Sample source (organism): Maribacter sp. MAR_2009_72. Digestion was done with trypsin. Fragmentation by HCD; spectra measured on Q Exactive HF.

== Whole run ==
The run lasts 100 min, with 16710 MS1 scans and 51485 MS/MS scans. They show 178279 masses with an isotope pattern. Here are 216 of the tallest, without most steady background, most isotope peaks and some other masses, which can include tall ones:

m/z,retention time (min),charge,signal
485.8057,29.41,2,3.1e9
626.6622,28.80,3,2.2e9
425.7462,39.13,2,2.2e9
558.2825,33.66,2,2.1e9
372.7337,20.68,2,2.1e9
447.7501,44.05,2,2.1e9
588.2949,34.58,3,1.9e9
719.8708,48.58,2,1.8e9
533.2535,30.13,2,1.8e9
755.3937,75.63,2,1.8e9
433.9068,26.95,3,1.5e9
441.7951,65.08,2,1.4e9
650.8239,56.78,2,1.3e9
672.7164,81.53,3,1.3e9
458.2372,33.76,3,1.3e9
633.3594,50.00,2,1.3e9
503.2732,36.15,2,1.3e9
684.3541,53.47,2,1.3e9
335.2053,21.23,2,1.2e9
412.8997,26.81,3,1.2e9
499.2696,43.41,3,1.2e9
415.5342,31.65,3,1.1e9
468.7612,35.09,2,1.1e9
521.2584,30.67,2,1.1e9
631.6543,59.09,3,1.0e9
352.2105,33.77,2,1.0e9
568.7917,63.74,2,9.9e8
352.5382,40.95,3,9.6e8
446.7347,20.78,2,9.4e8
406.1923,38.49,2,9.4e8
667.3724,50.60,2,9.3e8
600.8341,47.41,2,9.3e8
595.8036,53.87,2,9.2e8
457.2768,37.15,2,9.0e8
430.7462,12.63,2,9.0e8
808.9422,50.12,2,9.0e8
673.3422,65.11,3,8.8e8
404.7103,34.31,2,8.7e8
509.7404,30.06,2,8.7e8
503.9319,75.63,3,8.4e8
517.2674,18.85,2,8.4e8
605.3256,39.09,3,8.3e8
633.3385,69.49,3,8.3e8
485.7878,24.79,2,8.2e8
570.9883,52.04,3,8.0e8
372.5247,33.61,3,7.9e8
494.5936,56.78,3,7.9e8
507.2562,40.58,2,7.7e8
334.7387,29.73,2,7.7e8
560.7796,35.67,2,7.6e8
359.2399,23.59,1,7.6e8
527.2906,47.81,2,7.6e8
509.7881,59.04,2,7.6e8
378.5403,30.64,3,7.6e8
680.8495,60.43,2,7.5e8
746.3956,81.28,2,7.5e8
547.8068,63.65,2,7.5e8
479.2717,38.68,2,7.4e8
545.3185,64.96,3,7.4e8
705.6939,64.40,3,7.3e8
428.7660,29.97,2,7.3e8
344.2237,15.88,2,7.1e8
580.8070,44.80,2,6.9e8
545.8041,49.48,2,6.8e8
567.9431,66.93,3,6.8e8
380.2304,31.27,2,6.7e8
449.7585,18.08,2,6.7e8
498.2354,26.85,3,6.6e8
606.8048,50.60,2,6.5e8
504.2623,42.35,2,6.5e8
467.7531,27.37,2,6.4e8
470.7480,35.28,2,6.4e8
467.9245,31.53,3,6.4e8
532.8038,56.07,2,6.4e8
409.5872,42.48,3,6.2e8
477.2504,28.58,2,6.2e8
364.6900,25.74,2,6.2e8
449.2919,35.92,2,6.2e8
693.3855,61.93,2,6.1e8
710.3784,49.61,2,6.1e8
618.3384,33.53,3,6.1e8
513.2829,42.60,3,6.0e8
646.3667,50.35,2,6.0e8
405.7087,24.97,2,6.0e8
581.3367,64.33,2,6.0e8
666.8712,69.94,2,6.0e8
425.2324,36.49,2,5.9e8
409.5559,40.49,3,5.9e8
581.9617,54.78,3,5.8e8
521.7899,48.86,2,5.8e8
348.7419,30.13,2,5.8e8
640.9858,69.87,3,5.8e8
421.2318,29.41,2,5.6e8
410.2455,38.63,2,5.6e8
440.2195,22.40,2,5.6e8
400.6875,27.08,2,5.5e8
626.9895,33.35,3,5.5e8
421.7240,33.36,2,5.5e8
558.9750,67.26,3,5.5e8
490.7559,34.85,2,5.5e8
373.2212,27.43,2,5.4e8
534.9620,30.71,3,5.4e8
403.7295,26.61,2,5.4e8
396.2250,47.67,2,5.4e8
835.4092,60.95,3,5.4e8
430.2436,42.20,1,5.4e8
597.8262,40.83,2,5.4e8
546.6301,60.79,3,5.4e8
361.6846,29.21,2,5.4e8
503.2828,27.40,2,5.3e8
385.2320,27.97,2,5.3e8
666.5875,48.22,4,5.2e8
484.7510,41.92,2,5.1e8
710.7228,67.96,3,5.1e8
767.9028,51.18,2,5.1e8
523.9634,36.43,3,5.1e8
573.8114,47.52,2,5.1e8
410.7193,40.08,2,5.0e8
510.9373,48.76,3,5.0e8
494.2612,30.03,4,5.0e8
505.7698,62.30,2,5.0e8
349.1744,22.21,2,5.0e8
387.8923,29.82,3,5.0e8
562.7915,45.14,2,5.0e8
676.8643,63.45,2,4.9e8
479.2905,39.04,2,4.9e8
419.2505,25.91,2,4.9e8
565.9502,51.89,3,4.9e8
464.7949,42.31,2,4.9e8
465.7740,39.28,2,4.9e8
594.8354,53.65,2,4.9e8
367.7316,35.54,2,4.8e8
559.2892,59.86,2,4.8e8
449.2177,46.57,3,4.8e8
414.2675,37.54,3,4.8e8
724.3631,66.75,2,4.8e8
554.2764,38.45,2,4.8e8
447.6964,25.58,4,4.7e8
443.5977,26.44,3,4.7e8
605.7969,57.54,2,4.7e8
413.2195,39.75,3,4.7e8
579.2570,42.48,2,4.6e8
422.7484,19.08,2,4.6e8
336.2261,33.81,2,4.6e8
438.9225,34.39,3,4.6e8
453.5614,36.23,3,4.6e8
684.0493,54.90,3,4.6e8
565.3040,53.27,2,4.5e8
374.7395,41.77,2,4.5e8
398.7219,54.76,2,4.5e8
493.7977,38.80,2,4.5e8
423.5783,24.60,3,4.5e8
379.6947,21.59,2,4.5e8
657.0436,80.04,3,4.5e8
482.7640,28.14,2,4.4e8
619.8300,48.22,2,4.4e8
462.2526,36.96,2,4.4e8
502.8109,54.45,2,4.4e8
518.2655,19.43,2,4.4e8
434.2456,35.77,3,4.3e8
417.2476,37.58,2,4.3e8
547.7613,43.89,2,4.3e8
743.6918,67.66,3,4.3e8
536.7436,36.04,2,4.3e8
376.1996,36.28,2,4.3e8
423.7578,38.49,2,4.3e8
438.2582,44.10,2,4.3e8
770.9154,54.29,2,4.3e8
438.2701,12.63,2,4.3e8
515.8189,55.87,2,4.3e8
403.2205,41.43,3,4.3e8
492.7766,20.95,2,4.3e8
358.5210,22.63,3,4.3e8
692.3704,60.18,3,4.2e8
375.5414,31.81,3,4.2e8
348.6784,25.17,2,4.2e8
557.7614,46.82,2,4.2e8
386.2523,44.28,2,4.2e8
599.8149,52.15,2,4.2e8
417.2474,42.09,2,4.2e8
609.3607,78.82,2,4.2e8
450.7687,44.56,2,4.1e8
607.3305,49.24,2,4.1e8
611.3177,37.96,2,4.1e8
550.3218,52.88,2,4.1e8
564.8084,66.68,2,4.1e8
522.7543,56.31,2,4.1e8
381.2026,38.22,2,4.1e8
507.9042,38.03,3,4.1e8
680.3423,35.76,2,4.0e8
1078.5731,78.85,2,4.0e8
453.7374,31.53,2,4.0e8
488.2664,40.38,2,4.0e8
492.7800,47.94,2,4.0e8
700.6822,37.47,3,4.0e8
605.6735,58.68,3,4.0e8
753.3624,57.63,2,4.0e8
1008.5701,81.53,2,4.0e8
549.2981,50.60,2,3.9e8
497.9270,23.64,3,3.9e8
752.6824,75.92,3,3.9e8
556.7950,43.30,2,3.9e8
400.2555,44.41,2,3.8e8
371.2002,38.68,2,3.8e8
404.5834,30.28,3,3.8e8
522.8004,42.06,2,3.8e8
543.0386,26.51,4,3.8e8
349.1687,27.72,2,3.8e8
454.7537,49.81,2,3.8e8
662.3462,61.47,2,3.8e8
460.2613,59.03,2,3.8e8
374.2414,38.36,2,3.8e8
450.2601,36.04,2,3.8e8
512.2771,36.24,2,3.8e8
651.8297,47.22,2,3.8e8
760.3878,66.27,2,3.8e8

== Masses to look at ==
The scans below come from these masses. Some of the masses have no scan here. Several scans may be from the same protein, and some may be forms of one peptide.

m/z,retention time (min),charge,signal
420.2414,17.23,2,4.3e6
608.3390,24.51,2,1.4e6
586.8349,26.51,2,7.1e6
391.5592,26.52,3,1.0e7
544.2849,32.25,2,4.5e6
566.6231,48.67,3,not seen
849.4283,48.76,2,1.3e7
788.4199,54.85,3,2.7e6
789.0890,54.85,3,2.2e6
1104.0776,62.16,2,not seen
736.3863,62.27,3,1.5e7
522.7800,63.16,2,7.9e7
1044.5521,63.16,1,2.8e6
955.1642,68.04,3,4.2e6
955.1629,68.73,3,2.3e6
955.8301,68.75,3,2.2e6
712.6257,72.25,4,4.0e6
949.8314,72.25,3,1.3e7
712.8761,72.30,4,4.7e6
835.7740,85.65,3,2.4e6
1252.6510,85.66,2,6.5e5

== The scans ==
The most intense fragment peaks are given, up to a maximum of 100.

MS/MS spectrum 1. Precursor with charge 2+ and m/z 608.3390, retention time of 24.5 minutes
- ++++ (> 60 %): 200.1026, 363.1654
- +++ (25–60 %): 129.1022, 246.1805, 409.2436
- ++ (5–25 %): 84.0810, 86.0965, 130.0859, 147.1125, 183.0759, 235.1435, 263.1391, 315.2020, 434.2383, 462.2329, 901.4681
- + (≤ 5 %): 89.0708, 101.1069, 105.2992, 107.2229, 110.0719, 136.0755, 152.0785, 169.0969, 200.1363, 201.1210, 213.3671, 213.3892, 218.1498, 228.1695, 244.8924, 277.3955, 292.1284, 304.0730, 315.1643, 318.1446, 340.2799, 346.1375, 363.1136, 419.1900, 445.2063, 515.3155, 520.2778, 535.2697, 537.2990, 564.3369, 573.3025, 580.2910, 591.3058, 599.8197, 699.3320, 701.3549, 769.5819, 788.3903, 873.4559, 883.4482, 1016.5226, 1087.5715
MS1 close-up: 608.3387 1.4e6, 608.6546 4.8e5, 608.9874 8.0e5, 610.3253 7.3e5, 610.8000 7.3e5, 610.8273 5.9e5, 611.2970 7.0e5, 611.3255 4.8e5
Best hit: KADGSLESLPAK
Match probability: 0.90
Not ruled out: none in contention
Identified fragments: Imm-K-NH3 84.0810, Imm-L/I 86.0965, a1 101.1069, y1-H2O 129.1022, y1-NH3 130.0859, y1 147.1125, b2 200.1363, y2-NH3 201.1210, y2 218.1498, b3 315.1643, y3 315.2020, y5 515.3155, b11²⁺ 535.2697, parent-NH3²⁺ 599.8197, b7 701.3549, b8 788.3903, b9-H2O 883.4482, b9 901.4681, y10 1016.5226, y11 1087.5715

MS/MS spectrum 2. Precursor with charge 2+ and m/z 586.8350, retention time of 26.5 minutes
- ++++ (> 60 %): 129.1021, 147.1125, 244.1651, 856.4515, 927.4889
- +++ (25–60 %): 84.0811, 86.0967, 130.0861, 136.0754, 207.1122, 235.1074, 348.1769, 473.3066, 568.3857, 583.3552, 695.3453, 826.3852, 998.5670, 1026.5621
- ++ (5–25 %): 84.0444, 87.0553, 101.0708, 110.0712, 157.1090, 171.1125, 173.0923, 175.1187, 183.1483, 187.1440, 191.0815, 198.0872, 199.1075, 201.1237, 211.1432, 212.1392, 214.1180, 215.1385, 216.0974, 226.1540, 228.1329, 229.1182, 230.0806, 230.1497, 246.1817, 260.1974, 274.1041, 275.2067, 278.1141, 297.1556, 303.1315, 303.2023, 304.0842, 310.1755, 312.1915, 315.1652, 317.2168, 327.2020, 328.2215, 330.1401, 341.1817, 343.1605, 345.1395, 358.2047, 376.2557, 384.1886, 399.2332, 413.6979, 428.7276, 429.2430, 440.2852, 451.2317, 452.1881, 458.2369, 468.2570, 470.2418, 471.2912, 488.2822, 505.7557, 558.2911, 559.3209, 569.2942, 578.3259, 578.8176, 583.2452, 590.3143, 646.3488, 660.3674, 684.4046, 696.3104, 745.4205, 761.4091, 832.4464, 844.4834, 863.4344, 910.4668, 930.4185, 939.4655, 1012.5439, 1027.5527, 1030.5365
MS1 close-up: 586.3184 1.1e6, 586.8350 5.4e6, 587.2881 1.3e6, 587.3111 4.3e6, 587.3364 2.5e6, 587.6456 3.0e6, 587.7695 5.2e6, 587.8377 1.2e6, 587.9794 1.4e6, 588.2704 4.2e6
Best hit: RIEAITGDAVK
Match probability: 0.99
Not ruled out: none in contention
Identified fragments: Imm-E-H2O 84.0444, Imm-K-NH3 84.0811, Imm-L/I 86.0967, y1-H2O 129.1021, y1-NH3 130.0861, y1 147.1125, y2 246.1817, TGD internal 274.1041, y3 317.2168, GDAV internal 343.1605, TGDA internal 345.1395, b3 399.2332, b8²⁺ 428.7276, parent-NH3²⁺ 578.3259, b5 583.3552, y6 590.3143, b6 684.4046, b8 856.4515, b9-NH3 910.4668, b9 927.4889, a10 998.5670, b10 1026.5621
Another precursor seems to contribute: VNTISQSPTATTAGQGVK [z=3] - b2 214.1180, y3 303.2023, b3 315.1652, y5 488.2822, y6 559.3209, y7 660.3674, y8 761.4091, y9 832.4464

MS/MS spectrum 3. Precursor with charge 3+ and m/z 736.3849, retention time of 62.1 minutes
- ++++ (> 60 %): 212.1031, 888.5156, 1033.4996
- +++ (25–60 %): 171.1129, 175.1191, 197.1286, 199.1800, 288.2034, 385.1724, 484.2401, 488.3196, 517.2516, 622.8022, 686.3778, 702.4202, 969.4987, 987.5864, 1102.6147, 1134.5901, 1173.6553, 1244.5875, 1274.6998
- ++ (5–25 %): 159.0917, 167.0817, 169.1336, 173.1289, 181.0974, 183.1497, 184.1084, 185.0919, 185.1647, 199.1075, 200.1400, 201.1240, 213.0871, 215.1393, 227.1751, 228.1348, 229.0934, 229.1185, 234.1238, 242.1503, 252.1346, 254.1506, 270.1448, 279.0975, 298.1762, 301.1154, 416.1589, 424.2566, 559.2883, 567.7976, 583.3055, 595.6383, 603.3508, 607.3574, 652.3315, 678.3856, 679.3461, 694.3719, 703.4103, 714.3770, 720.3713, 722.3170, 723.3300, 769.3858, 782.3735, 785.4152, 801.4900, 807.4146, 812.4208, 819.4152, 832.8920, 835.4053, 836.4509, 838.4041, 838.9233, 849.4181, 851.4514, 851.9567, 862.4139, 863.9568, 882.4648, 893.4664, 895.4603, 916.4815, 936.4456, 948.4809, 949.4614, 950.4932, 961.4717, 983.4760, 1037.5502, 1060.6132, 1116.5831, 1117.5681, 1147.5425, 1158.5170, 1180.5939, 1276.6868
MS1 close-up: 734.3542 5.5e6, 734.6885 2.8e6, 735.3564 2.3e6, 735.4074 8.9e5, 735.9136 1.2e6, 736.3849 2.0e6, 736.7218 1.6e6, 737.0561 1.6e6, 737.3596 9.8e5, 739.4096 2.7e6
Best hit: AVAFSIADGQLPSNTGAGYVIR
Match probability: 0.90
Not ruled out: none in contention
Identified fragments: b2 171.1129, y1 175.1191, b3 242.1503, y2 288.2034, y11-NH3²⁺ 559.2883, y11²⁺ 567.7976, y5 607.3574, y6 678.3856, y11-H2O 1116.5831, y11-NH3 1117.5681, y11 1134.5901
Another precursor seems to contribute: VPTADVSVVDLTVR [z=2] - b2 197.1286, b3 298.1762, b5 484.2401, y4 488.3196, b6 583.3055, y5 603.3508, y8 888.5156, y9 987.5864, y10 1102.6147, y11 1173.6553, y12 1274.6998

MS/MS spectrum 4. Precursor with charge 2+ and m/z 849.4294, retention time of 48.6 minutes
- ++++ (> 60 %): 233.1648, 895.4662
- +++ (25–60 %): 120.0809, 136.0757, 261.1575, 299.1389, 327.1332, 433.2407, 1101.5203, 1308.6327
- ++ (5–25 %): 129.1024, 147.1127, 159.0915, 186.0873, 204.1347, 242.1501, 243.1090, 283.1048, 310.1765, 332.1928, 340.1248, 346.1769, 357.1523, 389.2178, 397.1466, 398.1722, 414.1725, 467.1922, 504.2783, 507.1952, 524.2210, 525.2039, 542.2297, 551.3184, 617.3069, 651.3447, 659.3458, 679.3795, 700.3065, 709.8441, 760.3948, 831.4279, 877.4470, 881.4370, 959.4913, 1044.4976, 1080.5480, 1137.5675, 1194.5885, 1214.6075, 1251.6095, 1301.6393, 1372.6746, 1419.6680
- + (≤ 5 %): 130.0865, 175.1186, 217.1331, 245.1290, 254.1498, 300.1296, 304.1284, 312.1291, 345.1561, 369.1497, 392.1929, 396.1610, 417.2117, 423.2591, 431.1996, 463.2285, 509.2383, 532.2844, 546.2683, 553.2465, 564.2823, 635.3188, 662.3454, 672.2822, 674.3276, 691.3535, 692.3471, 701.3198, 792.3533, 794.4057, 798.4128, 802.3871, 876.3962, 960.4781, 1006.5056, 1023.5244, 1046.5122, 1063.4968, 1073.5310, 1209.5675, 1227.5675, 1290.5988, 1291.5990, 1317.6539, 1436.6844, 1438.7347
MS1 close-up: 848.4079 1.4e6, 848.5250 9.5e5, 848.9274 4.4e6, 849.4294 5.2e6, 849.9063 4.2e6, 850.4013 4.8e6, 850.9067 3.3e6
Best hit: FIQGGGGGQPFFATAGGK with an M+1 precursor
Match probability: 0.99
Not ruled out: none in contention
Identified fragments: Imm-F 120.0809, y1-H2O 129.1024, y1-NH3 130.0865, y1 147.1127, QG internal 186.0873, y2 204.1347, PF-CO internal 217.1331, a2 233.1648, IQ internal 242.1501, QGG internal 243.1090, PF internal 245.1290, b2 261.1575, QGGG internal 300.1296, y4 332.1928, b3 389.2178, y5 433.2407, y6 504.2783, PFFAT internal 564.2823, b7 617.3069, PFFATA internal 635.3188, y7 651.3447, b8 674.3276, y16-H2O²⁺ 709.8441, y8 798.4128, b9 802.3871, y9 895.4662, y10-NH3 1006.5056, y10 1023.5244, b11 1046.5122, y11 1080.5480, y12 1137.5675, y13 1194.5885, y14 1251.6095, y15-NH3 1291.5990, y15 1308.6327, b15-NH3 1419.6680, b15 1436.6844

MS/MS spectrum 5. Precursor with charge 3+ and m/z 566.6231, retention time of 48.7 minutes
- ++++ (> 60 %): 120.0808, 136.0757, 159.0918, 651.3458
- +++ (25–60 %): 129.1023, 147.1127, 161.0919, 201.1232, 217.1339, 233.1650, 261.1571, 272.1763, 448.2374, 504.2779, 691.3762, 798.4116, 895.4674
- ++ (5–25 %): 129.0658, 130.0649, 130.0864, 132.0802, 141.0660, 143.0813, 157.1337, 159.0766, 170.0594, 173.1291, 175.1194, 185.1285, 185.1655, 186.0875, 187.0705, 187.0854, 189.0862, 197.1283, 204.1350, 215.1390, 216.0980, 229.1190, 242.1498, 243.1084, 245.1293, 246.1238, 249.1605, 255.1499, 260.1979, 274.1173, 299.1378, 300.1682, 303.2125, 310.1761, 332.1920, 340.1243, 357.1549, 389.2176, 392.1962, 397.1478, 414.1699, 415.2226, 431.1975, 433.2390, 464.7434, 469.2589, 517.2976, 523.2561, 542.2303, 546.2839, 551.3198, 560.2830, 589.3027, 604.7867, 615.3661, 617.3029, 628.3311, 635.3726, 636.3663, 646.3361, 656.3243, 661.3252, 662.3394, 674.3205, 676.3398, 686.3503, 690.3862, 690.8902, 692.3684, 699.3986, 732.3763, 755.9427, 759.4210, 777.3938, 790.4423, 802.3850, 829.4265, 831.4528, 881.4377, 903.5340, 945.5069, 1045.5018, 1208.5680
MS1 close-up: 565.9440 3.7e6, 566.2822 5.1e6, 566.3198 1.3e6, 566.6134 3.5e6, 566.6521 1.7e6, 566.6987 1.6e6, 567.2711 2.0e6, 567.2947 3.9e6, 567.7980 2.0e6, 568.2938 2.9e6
Best hit: FIQGGGGGQPFFATAGGK with an M+1 precursor
Match probability: 0.99
Not ruled out: none in contention
Identified fragments: Imm-F 120.0808, y1-H2O 129.1023, y1-NH3 130.0864, y1 147.1127, AGG internal 186.0875, y2 204.1350, a2 233.1650, QGG internal 243.1084, b2 261.1571, y4 332.1920, b3 389.2176, PFF internal 392.1962, y5 433.2390, y9²⁺ 448.2374, y6 504.2779, b6 560.2830, b7 617.3029, y7 651.3458, b8 674.3205, y8 798.4116, b9 802.3850, y9 895.4674

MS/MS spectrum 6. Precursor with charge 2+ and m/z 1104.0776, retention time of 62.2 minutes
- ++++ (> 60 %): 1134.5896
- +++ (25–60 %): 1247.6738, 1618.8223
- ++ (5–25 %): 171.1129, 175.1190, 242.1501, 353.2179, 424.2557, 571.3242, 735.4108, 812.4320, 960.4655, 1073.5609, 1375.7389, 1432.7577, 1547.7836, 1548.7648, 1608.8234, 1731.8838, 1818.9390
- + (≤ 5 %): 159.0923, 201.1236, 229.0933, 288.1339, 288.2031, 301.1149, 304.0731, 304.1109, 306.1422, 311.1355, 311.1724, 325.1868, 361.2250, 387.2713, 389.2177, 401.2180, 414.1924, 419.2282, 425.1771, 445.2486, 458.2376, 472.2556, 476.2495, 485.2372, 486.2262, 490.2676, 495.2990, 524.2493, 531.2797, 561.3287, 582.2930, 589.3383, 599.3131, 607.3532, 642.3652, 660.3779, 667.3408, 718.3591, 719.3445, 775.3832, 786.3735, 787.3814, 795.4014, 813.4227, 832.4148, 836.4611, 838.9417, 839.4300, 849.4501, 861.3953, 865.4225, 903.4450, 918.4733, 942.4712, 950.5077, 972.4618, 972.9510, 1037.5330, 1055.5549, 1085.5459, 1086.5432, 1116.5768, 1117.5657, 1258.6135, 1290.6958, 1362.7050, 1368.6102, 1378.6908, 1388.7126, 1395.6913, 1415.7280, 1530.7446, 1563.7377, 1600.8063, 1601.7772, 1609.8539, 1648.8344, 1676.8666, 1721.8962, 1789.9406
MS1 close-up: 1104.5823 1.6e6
Same neutral mass as scan 3, in a different charge state and at about the same time. The peaks in common include scan 3's b2, b3, y1, y2, y5 and y11.
Best hit: AVAFSIADGQLPSNTGAGYVIR
Match probability: 0.99
Not ruled out: none in contention
Identified fragments: b2 171.1129, y1 175.1190, SI internal 201.1236, b3 242.1501, AFS-H2O internal 288.1339, y2 288.2031, DGQ internal 301.1149, AFS internal 306.1422, a4 361.2250, y3 387.2713, b4 389.2177, AFSI internal 419.2282, b5-H2O 458.2376, b5 476.2495, b6-H2O 571.3242, b6 589.3383, y5 607.3532, b7-H2O 642.3652, b7 660.3779, y7 735.4108, b9 832.4148, y8 836.4611, b10-H2O 942.4712, y9 950.5077, b10 960.4655, y10 1037.5330, b11-H2O 1055.5549, b11 1073.5609, y11-H2O 1116.5768, y11-NH3 1117.5657, y11 1134.5896, y12 1247.6738, y13 1375.7389, y14-NH3 1415.7280, y14 1432.7577, y15-NH3 1530.7446, y15 1547.7836, b17 1600.8063, y16-NH3 1601.7772, y16 1618.8223, y17 1731.8838, y18 1818.9390

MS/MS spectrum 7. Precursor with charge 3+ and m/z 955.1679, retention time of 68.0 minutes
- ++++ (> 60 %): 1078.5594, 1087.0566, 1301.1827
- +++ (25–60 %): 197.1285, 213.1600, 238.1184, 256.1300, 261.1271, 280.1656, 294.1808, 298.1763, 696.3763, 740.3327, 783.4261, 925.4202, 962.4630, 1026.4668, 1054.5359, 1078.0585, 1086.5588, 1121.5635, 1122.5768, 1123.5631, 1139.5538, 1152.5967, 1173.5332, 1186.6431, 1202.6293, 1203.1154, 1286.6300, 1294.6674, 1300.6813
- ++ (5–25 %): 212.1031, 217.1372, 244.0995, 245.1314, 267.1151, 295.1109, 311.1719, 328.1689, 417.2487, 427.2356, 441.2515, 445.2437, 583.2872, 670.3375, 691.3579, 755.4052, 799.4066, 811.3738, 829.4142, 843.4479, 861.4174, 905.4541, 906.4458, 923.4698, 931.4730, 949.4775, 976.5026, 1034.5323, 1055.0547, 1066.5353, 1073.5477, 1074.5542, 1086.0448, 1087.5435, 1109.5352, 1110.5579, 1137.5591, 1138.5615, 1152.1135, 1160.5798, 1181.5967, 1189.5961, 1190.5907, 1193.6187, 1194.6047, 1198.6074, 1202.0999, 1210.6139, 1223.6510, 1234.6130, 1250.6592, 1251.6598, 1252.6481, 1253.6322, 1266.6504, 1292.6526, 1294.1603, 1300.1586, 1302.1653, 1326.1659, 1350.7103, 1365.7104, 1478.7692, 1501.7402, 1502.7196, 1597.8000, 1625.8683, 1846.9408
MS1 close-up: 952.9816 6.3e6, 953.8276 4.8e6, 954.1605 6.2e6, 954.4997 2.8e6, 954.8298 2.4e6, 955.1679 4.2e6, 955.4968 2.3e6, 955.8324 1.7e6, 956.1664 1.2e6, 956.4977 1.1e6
Best hit: IVPSAPMVIKDDPTLLFTNAGM[Oxidation]NQFK
Match probability: 0.90
Not ruled out: none in contention
Identified fragments: b2 213.1600, y2 294.1808, y12-H2O²⁺ 691.3579, b7 696.3763, y6 740.3327, y14²⁺ 799.4066, y7 811.3738, y8-CH4SO 861.4174, y8 925.4202, parent-NH3³⁺ 949.4775, y9-CH4SO 962.4630, y9 1026.4668, y10-CH4SO 1109.5352, y10 1173.5332, y21-H2O²⁺ 1189.5961, y21²⁺ 1198.6074, y11 1286.6300, y24-CH4SO²⁺ 1294.1603, y24-CH4SO²⁺ 13C 1294.6674, y24²⁺ 1326.1659, y14 1597.8000

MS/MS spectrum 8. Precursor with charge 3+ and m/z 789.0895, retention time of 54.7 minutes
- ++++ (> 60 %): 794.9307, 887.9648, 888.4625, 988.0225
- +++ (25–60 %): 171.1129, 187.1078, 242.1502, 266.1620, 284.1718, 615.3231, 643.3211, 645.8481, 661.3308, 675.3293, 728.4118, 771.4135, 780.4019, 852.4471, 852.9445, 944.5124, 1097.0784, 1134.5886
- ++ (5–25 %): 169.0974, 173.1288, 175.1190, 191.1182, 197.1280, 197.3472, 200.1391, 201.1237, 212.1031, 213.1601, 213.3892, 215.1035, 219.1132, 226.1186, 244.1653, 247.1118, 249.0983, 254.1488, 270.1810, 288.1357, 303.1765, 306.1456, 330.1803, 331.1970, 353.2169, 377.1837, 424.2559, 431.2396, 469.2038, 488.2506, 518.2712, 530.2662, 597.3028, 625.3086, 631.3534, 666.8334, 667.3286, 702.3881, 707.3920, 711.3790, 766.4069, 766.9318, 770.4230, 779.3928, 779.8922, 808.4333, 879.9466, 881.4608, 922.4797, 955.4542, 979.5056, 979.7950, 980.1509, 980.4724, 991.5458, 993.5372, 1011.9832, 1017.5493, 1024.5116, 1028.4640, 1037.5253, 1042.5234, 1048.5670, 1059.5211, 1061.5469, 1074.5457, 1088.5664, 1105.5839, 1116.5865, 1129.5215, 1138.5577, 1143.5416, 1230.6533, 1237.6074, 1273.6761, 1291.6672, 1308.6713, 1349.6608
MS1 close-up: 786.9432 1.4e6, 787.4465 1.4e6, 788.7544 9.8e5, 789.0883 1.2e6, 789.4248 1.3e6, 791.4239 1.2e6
Best hit: AVAFSIADGQLPSNTGAGYVIRR with an M+2 precursor
Match probability: 0.99
Not ruled out: none in contention
Identified fragments: b2 171.1129, y1 175.1190, b3 242.1502, AFS-H2O internal 288.1357, AFS internal 306.1456, y12²⁺ 645.8481, y13²⁺ 702.3881, y15²⁺ 794.9307, y16²⁺ 852.4471, y16²⁺ 13C 852.9445, y17²⁺ 887.9648, y17²⁺ 13C 888.4625, y18²⁺ 944.5124, y19-NH3²⁺ 979.5056, y19²⁺ 988.0225, y20²⁺ 1061.5469, y21-NH3²⁺ 1088.5664, y21²⁺ 1097.0784, y12-NH3 1273.6761

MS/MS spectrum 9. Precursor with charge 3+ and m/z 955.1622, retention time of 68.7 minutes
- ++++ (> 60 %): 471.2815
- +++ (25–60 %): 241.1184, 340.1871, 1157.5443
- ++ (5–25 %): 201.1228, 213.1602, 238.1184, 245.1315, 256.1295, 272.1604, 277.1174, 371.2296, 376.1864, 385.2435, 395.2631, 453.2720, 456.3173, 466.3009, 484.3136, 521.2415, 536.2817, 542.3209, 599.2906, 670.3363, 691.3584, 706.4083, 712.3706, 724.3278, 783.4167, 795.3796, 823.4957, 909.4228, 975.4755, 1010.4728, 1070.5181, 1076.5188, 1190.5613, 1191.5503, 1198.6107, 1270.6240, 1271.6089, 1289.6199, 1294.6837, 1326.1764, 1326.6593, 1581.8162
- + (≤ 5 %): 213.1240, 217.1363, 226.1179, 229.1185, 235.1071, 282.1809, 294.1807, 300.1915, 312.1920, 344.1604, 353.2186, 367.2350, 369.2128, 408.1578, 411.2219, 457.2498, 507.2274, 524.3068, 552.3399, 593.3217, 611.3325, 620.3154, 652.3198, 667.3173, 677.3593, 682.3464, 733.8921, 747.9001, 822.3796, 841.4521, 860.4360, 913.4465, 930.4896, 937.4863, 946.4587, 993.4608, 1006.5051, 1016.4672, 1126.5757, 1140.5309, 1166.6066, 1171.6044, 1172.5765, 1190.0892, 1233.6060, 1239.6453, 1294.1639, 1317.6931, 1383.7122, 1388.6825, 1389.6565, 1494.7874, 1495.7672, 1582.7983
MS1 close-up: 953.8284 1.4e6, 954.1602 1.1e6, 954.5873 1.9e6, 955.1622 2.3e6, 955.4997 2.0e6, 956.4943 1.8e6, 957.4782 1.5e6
The same precursor as scan 7. A modification may sit on another residue here, which would move the fragments between the two sites. Shared peaks include that scan's b2, y2, y21²⁺ and y24²⁺.
Best hit: IVPSAPM[Oxidation]VIKDDPTLLFTNAGMNQFK
Match probability: 0.95
Not ruled out: none in contention
Identified fragments: b2 213.1602, PSA-H2O internal 238.1184, PSA internal 256.1295, y2 294.1807, PTL internal 312.1920, PM[Oxidation]VI internal 457.2498, y4 536.2817, PSAPM[Oxidation]V internal 599.2906, y5 667.3173, b7 712.3706, y7 795.3796, y8 909.4228, y9-NH3 993.4608, y9 1010.4728, y10-NH3 1140.5309, y10 1157.5443, y21-CH4SO²⁺ 1166.6066, y21-NH3²⁺ 1190.0892, y21²⁺ 1198.6107, y11 1270.6240, y24-CH4SO²⁺ 1294.1639, y24²⁺ 1326.1764, y12 1383.7122, y14 1581.8162

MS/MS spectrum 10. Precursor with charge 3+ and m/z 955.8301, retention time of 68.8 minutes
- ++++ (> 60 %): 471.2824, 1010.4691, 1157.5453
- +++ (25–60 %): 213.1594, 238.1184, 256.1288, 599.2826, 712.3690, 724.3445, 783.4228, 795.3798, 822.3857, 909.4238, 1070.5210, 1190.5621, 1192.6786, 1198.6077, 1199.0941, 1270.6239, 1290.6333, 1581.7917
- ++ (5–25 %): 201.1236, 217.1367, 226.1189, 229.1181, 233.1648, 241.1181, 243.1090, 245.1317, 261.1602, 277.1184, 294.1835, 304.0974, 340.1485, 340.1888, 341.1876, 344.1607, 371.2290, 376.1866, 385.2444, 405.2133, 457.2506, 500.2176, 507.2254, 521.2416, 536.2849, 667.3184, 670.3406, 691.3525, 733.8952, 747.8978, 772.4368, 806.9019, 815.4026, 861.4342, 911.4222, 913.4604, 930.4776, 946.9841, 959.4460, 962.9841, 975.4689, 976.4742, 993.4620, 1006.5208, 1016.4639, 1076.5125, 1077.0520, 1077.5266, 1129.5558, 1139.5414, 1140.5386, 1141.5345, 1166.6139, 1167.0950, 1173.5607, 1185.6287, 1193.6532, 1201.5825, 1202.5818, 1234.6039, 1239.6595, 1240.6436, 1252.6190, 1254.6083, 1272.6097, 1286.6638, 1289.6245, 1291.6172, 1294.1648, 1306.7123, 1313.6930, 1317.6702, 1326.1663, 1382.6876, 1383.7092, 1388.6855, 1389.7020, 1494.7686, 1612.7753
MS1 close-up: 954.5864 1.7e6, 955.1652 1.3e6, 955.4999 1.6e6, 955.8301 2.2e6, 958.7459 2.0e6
Best hit: IVPSAPM[Oxidation]VIKDDPTLLFTNAGMNQFK with an M+2 precursor
Match probability: 0.99
Not ruled out: none in contention
Identified fragments: b2 213.1594, PSA-H2O internal 238.1184, NAG internal 243.1090, PSA internal 256.1288, y2 294.1835, PM[Oxidation]V internal 344.1607, y3-NH3 405.2133, PM[Oxidation]VI internal 457.2506, PSAPM[Oxidation] internal 500.2176, y4 536.2849, PSAPM[Oxidation]V internal 599.2826, y5 667.3184, b7 712.3690, y6 724.3445, y7 795.3798, y8 909.4238, y9 1010.4691, y10-H2O 1139.5414, y10-H2O 13C 1140.5386, y10-H2O 13C2 1141.5345, y10 1157.5453, y21²⁺ 1198.6077, y11-H2O 1252.6190, y11 1270.6239, y24-CH4SO²⁺ 1294.1648, y24-NH3²⁺ 1317.6702, y24²⁺ 1326.1663, y12 1383.7092, y14 1581.7917

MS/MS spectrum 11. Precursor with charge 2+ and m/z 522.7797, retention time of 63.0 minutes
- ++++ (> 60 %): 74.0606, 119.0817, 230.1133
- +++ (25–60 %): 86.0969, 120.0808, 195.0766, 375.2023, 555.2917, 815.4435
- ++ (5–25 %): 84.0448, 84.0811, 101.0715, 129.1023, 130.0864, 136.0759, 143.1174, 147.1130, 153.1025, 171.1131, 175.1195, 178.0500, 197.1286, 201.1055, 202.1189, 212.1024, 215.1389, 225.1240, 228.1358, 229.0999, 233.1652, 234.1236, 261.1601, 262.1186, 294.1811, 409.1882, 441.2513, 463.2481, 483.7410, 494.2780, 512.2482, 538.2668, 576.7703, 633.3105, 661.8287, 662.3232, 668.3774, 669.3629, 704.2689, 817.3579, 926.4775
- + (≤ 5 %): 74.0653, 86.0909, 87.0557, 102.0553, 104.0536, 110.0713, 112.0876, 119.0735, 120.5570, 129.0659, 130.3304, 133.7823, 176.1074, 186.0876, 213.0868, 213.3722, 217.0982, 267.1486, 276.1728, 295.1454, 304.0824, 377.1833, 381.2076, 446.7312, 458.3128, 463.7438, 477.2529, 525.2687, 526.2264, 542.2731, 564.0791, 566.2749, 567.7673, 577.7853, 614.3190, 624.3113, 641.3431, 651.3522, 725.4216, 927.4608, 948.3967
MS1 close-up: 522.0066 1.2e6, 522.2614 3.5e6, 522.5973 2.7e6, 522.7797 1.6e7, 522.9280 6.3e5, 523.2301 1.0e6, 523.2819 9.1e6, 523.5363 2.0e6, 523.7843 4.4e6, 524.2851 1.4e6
Best hit: TQFLNFFK
Match probability: 0.99
Not ruled out: none in contention
Identified fragments: a1 74.0606, Imm-Q-NH3 84.0448, Imm-K-NH3 84.0811, Imm-L/I 86.0969, Imm-N 87.0557, Imm-Q 101.0715, Imm-F 120.0808, y1-H2O 129.1023, y1-NH3 130.0864, y1 147.1130, a2 202.1189, b2-H2O 212.1024, b2-NH3 213.0868, LN internal 228.1358, b2 230.1133, FL-CO internal 233.1652, NF-CO internal 234.1236, FL internal 261.1601, NF internal 262.1186, FF-CO internal 267.1486, y2-H2O 276.1728, y2 294.1811, FF internal 295.1454, FLN internal 375.2023, b3 377.1833, NFF internal 409.1882, y3 441.2513, y7-NH3²⁺ 463.7438, y4-NH3 538.2668, y4 555.2917, y5-NH3 651.3522, y5 668.3774, y6 815.4435, y7-NH3 926.4775

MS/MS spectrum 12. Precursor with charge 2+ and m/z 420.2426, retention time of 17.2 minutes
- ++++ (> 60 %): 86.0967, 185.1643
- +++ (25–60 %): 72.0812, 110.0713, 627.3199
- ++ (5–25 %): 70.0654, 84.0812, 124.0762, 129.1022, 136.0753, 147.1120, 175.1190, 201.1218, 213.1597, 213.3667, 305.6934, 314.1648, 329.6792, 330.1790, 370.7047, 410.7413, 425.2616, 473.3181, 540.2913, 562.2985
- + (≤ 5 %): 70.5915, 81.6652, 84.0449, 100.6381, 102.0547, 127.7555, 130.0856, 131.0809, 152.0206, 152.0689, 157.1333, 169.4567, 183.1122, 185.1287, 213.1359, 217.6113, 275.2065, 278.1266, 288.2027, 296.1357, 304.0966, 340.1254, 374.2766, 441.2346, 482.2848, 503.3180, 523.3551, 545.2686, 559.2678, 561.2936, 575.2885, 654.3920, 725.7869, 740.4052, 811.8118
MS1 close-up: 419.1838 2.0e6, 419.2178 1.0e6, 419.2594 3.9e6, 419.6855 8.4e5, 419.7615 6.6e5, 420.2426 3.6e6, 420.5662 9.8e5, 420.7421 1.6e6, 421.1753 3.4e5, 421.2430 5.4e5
Best hit: VISDHIR
Match probability: 0.99
Not ruled out: none in contention
Identified fragments: Imm-V 72.0812, Imm-L/I 86.0967, Imm-H 110.0713, y1 175.1190, IS-H2O internal 183.1122, a2 185.1643, IS internal 201.1218, b2 213.1597, y2 288.2027, y5²⁺ 314.1648, SDH internal 340.1254, y6²⁺ 370.7047, y3 425.2616, y4 540.2913, y5 627.3199, y6 740.4052

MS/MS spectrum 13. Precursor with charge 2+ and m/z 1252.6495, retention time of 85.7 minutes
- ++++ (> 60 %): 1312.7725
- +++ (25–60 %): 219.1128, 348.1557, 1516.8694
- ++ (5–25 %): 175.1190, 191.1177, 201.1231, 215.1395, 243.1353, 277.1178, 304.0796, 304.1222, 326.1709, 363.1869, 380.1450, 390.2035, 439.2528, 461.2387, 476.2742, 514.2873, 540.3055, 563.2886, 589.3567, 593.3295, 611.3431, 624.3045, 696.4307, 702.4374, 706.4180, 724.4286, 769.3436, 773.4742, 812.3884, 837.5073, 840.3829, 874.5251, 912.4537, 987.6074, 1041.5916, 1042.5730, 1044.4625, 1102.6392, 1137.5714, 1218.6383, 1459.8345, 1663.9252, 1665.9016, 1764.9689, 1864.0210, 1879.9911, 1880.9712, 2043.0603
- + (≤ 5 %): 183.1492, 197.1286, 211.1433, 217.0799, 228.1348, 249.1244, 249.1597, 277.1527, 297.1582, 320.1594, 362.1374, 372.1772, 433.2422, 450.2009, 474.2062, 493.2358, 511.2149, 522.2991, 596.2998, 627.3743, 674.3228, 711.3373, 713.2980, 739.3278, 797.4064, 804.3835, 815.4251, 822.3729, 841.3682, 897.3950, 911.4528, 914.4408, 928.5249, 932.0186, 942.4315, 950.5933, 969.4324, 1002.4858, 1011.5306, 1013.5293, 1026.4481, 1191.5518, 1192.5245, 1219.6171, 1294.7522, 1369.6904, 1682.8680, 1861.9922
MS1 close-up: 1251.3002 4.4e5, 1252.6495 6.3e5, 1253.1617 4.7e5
Best hit: AFELYDTFGFPIDLTALILSEK with an M+1 precursor
Match probability: 0.99
Not ruled out: none in contention
Identified fragments: PI-CO internal 183.1492, a2 191.1177, LT-H2O internal 197.1286, LS internal 201.1231, PI internal 211.1433, LT internal 215.1395, DT internal 217.0799, b2 219.1128, EL internal 243.1353, TF internal 249.1244, LY-CO internal 249.1597, FE internal 277.1178, LY internal 277.1527, a3 320.1594, PID internal 326.1709, b3 348.1557, YDT-H2O internal 362.1374, y3 363.1869, YDT internal 380.1450, FEL internal 390.2035, a4 433.2422, PIDL internal 439.2528, b4 461.2387, y4 476.2742, PIDLT internal 540.3055, y5 589.3567, PIDLTA internal 611.3431, b5 624.3045, y6 702.4374, a6 711.3373, b6 739.3278, y7 773.4742, b7-H2O 822.3729, b7 840.3829, y8 874.5251, b8-H2O 969.4324, y9 987.6074, y18-NH3²⁺ 1013.5293, b9-H2O 1026.4481, b9 1044.4625, y10 1102.6392, b10 1191.5518, y12-H2O 1294.7522, y12 1312.7725, y13 1459.8345, y14 1516.8694, y15 1663.9252, y16 1764.9689, y17-H2O 1861.9922, y17 1879.9911, y18 2043.0603

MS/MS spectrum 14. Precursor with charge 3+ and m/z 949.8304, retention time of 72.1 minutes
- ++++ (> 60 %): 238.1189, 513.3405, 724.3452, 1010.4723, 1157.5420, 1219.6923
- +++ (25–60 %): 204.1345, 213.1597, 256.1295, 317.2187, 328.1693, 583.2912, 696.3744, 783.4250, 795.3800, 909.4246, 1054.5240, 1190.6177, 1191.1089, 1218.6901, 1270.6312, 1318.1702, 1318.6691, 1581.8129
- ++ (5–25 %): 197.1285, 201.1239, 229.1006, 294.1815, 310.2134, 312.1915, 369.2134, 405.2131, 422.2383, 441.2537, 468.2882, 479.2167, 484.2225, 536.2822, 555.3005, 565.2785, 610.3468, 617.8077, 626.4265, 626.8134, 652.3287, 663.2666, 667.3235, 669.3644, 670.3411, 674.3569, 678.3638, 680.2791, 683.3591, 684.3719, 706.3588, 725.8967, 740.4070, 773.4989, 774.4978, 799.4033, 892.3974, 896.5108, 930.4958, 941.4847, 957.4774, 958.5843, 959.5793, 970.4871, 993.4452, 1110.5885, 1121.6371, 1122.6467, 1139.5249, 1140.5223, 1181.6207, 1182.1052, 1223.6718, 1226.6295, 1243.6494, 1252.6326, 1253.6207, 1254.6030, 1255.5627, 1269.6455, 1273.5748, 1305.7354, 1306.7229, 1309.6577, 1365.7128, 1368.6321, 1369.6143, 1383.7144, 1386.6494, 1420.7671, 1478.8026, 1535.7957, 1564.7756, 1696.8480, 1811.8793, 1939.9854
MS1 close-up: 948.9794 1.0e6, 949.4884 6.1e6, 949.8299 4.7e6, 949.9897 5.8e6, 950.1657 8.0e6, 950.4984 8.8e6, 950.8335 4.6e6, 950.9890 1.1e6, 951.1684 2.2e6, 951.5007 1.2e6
Against scan 9, the neutral mass is about 16.00 Da lighter. The peaks in common include that scan's y5, y7, y8, y9, y10, y11, y12 and y14. Moved by the same mass, divided by the ion's charge: scan 9's b7 to 696.3744, y21²⁺ to 1190.6177, y24²⁺ to 1318.1702.
Best hit: IVPSAPMVIKDDPTLLFTNAGMNQFK
Match probability: 0.99
Not ruled out: none in contention
Identified fragments: VP internal 197.1285, b2 213.1597, PM internal 229.1006, PSA-H2O internal 238.1189, PSA internal 256.1295, y2 294.1815, b3 310.2134, PTL internal 312.1915, PMV internal 328.1693, y3-NH3 405.2131, y3 422.2383, PMVI internal 441.2537, b5 468.2882, PSAPM internal 484.2225, y4 536.2822, PSAPMV internal 583.2912, y11-H2O²⁺ 626.8134, y5 667.3235, b7-H2O 678.3638, y12-H2O²⁺ 683.3591, PMVIKD internal 684.3719, b7 696.3744, y6 724.3452, y7 795.3800, y8-NH3 892.3974, y8 909.4246, y17²⁺ 970.4871, y9-NH3 993.4452, y9 1010.4723, y10-H2O 1139.5249, y10-NH3 1140.5223, y10 1157.5420, y21-H2O²⁺ 1181.6207, y21-NH3²⁺ 1182.1052, y21²⁺ 1190.6177, y21²⁺ 13C 1191.1089, y11-H2O 1252.6326, y23²⁺ 1269.6455, y11 1270.6312, y24-NH3²⁺ 1309.6577, y24²⁺ 1318.1702, y24²⁺ 13C 1318.6691, y12-H2O 1365.7128, y12 1383.7144, y14-NH3 1564.7756, y14 1581.8129, y15 1696.8480, y16 1811.8793, y17 1939.9854

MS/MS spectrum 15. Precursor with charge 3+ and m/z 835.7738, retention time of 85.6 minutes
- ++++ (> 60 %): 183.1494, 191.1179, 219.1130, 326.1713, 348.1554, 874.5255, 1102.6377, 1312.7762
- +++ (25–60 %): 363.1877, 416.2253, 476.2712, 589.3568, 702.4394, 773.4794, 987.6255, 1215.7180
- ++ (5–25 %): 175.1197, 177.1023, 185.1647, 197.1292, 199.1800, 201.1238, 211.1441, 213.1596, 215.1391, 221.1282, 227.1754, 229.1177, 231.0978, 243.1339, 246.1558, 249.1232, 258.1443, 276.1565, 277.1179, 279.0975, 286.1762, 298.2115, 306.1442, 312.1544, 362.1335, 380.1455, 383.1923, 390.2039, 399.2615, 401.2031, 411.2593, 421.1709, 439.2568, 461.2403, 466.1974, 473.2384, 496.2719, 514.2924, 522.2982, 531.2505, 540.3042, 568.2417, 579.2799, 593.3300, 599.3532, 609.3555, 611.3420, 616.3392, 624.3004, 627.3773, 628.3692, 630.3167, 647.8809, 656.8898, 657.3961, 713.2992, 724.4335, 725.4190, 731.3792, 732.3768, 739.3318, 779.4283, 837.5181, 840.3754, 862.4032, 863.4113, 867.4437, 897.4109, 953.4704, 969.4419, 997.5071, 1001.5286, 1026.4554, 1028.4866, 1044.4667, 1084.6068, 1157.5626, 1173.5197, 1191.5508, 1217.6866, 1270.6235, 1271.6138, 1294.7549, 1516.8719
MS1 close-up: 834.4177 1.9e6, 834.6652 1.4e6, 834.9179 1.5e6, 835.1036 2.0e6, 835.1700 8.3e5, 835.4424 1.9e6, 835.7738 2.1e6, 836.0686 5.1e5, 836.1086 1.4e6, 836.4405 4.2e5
Best hit: AFELYDTFGFPIDLTALILSEK with an M+2 precursor
Match probability: 0.99
Not ruled out: none in contention
Identified fragments: PI-CO internal 183.1494, a2 191.1179, LT-H2O internal 197.1292, LI-CO internal 199.1800, LS internal 201.1238, PI internal 211.1441, LT internal 215.1391, b2 219.1130, TF-CO internal 221.1282, LI internal 227.1754, ID internal 229.1177, EL internal 243.1339, TF internal 249.1232, y2-H2O 258.1443, y2 276.1565, FE internal 277.1179, YD internal 279.0975, y5-H2O²⁺ 286.1762, ALI internal 298.2115, TFG internal 306.1442, PID internal 326.1713, b3 348.1554, YDT-H2O internal 362.1335, y3 363.1877, YDT internal 380.1455, FEL internal 390.2039, LTAL internal 399.2615, DLTA internal 401.2031, DTFG internal 421.1709, PIDL internal 439.2568, b4 461.2403, FPID internal 473.2384, y4 476.2712, PIDLT internal 540.3042, y5 589.3568, y11-H2O²⁺ 599.3532, PIDLTA internal 611.3420, b5 624.3004, y12-H2O²⁺ 647.8809, y12²⁺ 656.8898, y12²⁺ 13C 657.3961, y6 702.4394, b6 739.3318, y7 773.4794, b7 840.3754, y8 874.5255, b8-H2O 969.4419, b9-H2O 1026.4554, b9 1044.4667, y10 1102.6377, b10-H2O 1173.5197, b10 1191.5508, y11 1215.7180, y12-H2O 1294.7549, y12 1312.7762, y14 1516.8719

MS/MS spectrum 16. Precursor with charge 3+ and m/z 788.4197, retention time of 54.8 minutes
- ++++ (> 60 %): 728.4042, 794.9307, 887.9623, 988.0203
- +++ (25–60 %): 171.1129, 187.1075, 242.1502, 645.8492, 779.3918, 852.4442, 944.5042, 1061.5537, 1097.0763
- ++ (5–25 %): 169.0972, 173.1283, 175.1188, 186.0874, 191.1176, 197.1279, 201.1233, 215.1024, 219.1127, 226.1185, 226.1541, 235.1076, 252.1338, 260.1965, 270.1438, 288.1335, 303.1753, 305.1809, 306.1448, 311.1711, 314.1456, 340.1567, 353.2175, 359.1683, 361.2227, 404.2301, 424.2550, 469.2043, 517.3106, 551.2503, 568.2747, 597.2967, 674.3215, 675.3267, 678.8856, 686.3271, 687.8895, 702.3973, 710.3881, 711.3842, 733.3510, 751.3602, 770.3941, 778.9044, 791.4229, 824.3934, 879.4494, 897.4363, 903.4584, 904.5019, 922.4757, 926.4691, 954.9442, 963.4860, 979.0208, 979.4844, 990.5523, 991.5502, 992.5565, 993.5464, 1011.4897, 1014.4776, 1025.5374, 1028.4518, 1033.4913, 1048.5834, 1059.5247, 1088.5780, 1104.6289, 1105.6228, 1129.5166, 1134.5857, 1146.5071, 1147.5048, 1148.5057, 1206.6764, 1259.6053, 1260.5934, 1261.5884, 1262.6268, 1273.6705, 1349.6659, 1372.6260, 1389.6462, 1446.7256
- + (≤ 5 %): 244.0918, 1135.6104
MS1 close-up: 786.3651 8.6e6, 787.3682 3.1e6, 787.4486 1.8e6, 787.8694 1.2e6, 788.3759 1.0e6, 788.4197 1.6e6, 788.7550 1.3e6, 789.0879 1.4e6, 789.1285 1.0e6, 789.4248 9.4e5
Relative to scan 6, this peptide measures about 156.10 Da heavier. The peaks in common include scan 6's b2, b3 and y1. Moved by the same mass: that scan's y8 to 992.5565 (y9 here).
Best hit: AVAFSIADGQLPSNTGAGYVIRR
Match probability: 0.99
Not ruled out: none in contention
Identified fragments: b2 171.1129, SI-CO internal 173.1283, y1 175.1188, GQ internal 186.0874, AF-CO internal 191.1176, SI internal 201.1233, AF internal 219.1127, FS internal 235.1076, b3 242.1502, ADG internal 244.0918, AFS-H2O internal 288.1335, AFS internal 306.1448, y12²⁺ 645.8492, y13²⁺ 702.3973, y15²⁺ 794.9307, y16²⁺ 852.4442, y17-NH3²⁺ 879.4494, y17²⁺ 887.9623, y18²⁺ 944.5042, y19-H2O²⁺ 979.0208, y19²⁺ 988.0203, y9 992.5565, y20²⁺ 1061.5537, y21²⁺ 1097.0763, y12-NH3 1273.6705

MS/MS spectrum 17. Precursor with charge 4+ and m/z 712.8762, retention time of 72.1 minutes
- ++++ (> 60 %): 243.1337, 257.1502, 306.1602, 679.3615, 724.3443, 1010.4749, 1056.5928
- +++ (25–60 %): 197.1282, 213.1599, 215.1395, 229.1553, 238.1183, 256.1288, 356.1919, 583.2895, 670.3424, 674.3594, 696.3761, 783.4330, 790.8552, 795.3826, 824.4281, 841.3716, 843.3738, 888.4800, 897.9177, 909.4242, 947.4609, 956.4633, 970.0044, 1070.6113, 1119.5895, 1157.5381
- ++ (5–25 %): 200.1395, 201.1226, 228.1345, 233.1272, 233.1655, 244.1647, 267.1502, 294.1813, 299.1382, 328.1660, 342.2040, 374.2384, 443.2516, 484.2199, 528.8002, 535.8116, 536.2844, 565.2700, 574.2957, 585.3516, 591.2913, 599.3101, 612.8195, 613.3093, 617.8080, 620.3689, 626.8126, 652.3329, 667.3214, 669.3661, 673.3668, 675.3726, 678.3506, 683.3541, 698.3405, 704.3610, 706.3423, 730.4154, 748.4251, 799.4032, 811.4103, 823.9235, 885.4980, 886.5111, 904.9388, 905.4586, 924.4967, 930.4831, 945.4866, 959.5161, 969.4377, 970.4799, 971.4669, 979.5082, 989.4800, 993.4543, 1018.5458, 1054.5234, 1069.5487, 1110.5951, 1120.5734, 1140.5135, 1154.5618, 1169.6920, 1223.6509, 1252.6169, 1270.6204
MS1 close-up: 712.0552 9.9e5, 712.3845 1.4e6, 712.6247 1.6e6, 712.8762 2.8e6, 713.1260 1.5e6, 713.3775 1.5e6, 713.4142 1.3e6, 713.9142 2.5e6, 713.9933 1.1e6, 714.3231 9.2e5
Best hit: IVPSAPMVIKDDPTLLFTNAGMNQFK with an M+1 precursor
Match probability: 0.90
Not ruled out: none in contention
Identified fragments: b2 213.1599, PSA-H2O internal 238.1183, PSA internal 256.1288, y2 294.1813, PMV internal 328.1660, PSAPM internal 484.2199, y4 536.2844, PSAPMV internal 583.2895, y11-H2O²⁺ 626.8126, y5 667.3214, b13-H2O²⁺ 673.3668, y12-H2O²⁺ 683.3541, b7 696.3761, y6 724.3443, y7 795.3826, y16-NH3²⁺ 897.9177, y8 909.4242, y17²⁺ 970.4799, y9-NH3 993.4543, y9 1010.4749, b19-NH3²⁺ 1018.5458, y10-NH3 1140.5135, y10 1157.5381, y11-H2O 1252.6169, y11 1270.6204

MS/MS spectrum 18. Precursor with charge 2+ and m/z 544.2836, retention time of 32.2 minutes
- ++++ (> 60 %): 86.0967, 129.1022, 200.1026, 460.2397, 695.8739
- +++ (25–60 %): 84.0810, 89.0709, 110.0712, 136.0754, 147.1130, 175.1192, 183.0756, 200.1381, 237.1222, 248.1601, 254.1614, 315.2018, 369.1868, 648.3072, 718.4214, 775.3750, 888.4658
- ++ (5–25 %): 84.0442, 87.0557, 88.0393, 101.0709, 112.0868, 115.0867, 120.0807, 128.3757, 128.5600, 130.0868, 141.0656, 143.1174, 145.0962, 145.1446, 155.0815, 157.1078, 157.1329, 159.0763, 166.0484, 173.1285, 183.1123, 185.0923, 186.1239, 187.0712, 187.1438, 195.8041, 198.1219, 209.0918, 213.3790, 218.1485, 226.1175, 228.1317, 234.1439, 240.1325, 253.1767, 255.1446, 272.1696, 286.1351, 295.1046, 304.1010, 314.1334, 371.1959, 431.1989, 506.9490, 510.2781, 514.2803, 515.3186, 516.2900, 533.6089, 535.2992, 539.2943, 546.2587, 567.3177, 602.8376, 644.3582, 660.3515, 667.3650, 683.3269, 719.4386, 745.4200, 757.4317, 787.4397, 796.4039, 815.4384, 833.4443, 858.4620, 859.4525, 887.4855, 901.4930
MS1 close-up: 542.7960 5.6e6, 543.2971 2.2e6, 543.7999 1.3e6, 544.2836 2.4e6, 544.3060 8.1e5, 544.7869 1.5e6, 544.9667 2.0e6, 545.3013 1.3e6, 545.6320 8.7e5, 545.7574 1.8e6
Compared with scan 1, the neutral mass is about 128.11 Da lighter. Recurring here: scan 1's y1, y2, y3 and y5.
Best hit: ADGSLESLPAK
Match probability: 0.99
Not ruled out: none in contention
Identified fragments: Imm-E-H2O 84.0442, Imm-K-NH3 84.0810, Imm-L/I 86.0967, Imm-D 88.0393, y1-H2O 129.1022, y1-NH3 130.0868, y1 147.1130, a2 159.0763, b2 187.0712, y2-H2O 200.1381, y2 218.1485, y3 315.2018, y5 515.3186, y6 644.3582, y7 757.4317, y9 901.4930

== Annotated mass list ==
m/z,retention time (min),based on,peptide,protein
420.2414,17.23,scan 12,VISDHIR,alaS
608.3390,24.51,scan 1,KADGSLESLPAK,alaS
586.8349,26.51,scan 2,RIEAITGDAVK,alaS
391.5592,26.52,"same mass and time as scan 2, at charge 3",RIEAITGDAVK,alaS
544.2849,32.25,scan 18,ADGSLESLPAK,alaS
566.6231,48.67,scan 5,FIQGGGGGQPFFATAGGK with an M+1 precursor,a variant or close relative of alaS
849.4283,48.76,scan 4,FIQGGGGGQPFFATAGGK with an M+1 precursor,a variant or close relative of alaS
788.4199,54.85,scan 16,AVAFSIADGQLPSNTGAGYVIRR,alaS
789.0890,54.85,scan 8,AVAFSIADGQLPSNTGAGYVIRR with an M+2 precursor,alaS
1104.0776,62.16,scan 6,AVAFSIADGQLPSNTGAGYVIR,alaS
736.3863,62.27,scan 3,AVAFSIADGQLPSNTGAGYVIR,alaS
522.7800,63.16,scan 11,TQFLNFFK,alaS
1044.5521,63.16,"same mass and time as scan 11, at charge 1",TQFLNFFK,alaS
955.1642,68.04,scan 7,IVPSAPMVIKDDPTLLFTNAGM[Oxidation]NQFK,alaS
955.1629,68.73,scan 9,IVPSAPM[Oxidation]VIKDDPTLLFTNAGMNQFK,alaS
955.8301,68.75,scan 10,IVPSAPM[Oxidation]VIKDDPTLLFTNAGMNQFK with an M+2 precursor,alaS
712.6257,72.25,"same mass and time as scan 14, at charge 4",IVPSAPMVIKDDPTLLFTNAGMNQFK,alaS
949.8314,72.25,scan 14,IVPSAPMVIKDDPTLLFTNAGMNQFK,alaS
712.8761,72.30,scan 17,IVPSAPMVIKDDPTLLFTNAGMNQFK with an M+1 precursor,alaS
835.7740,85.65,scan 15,AFELYDTFGFPIDLTALILSEK with an M+2 precursor,alaS
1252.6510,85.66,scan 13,AFELYDTFGFPIDLTALILSEK with an M+1 precursor,alaS

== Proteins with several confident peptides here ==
- Scans 1, 2, 3, 4, 5, 6, 7, 8, 9, 10, 11, 12, 13, 14, 15, 16, 17 and 18: 10 peptides of Alanine--tRNA ligase (alaS, A0ABY0U1P8, Maribacter dokdonensis) or of its close relatives.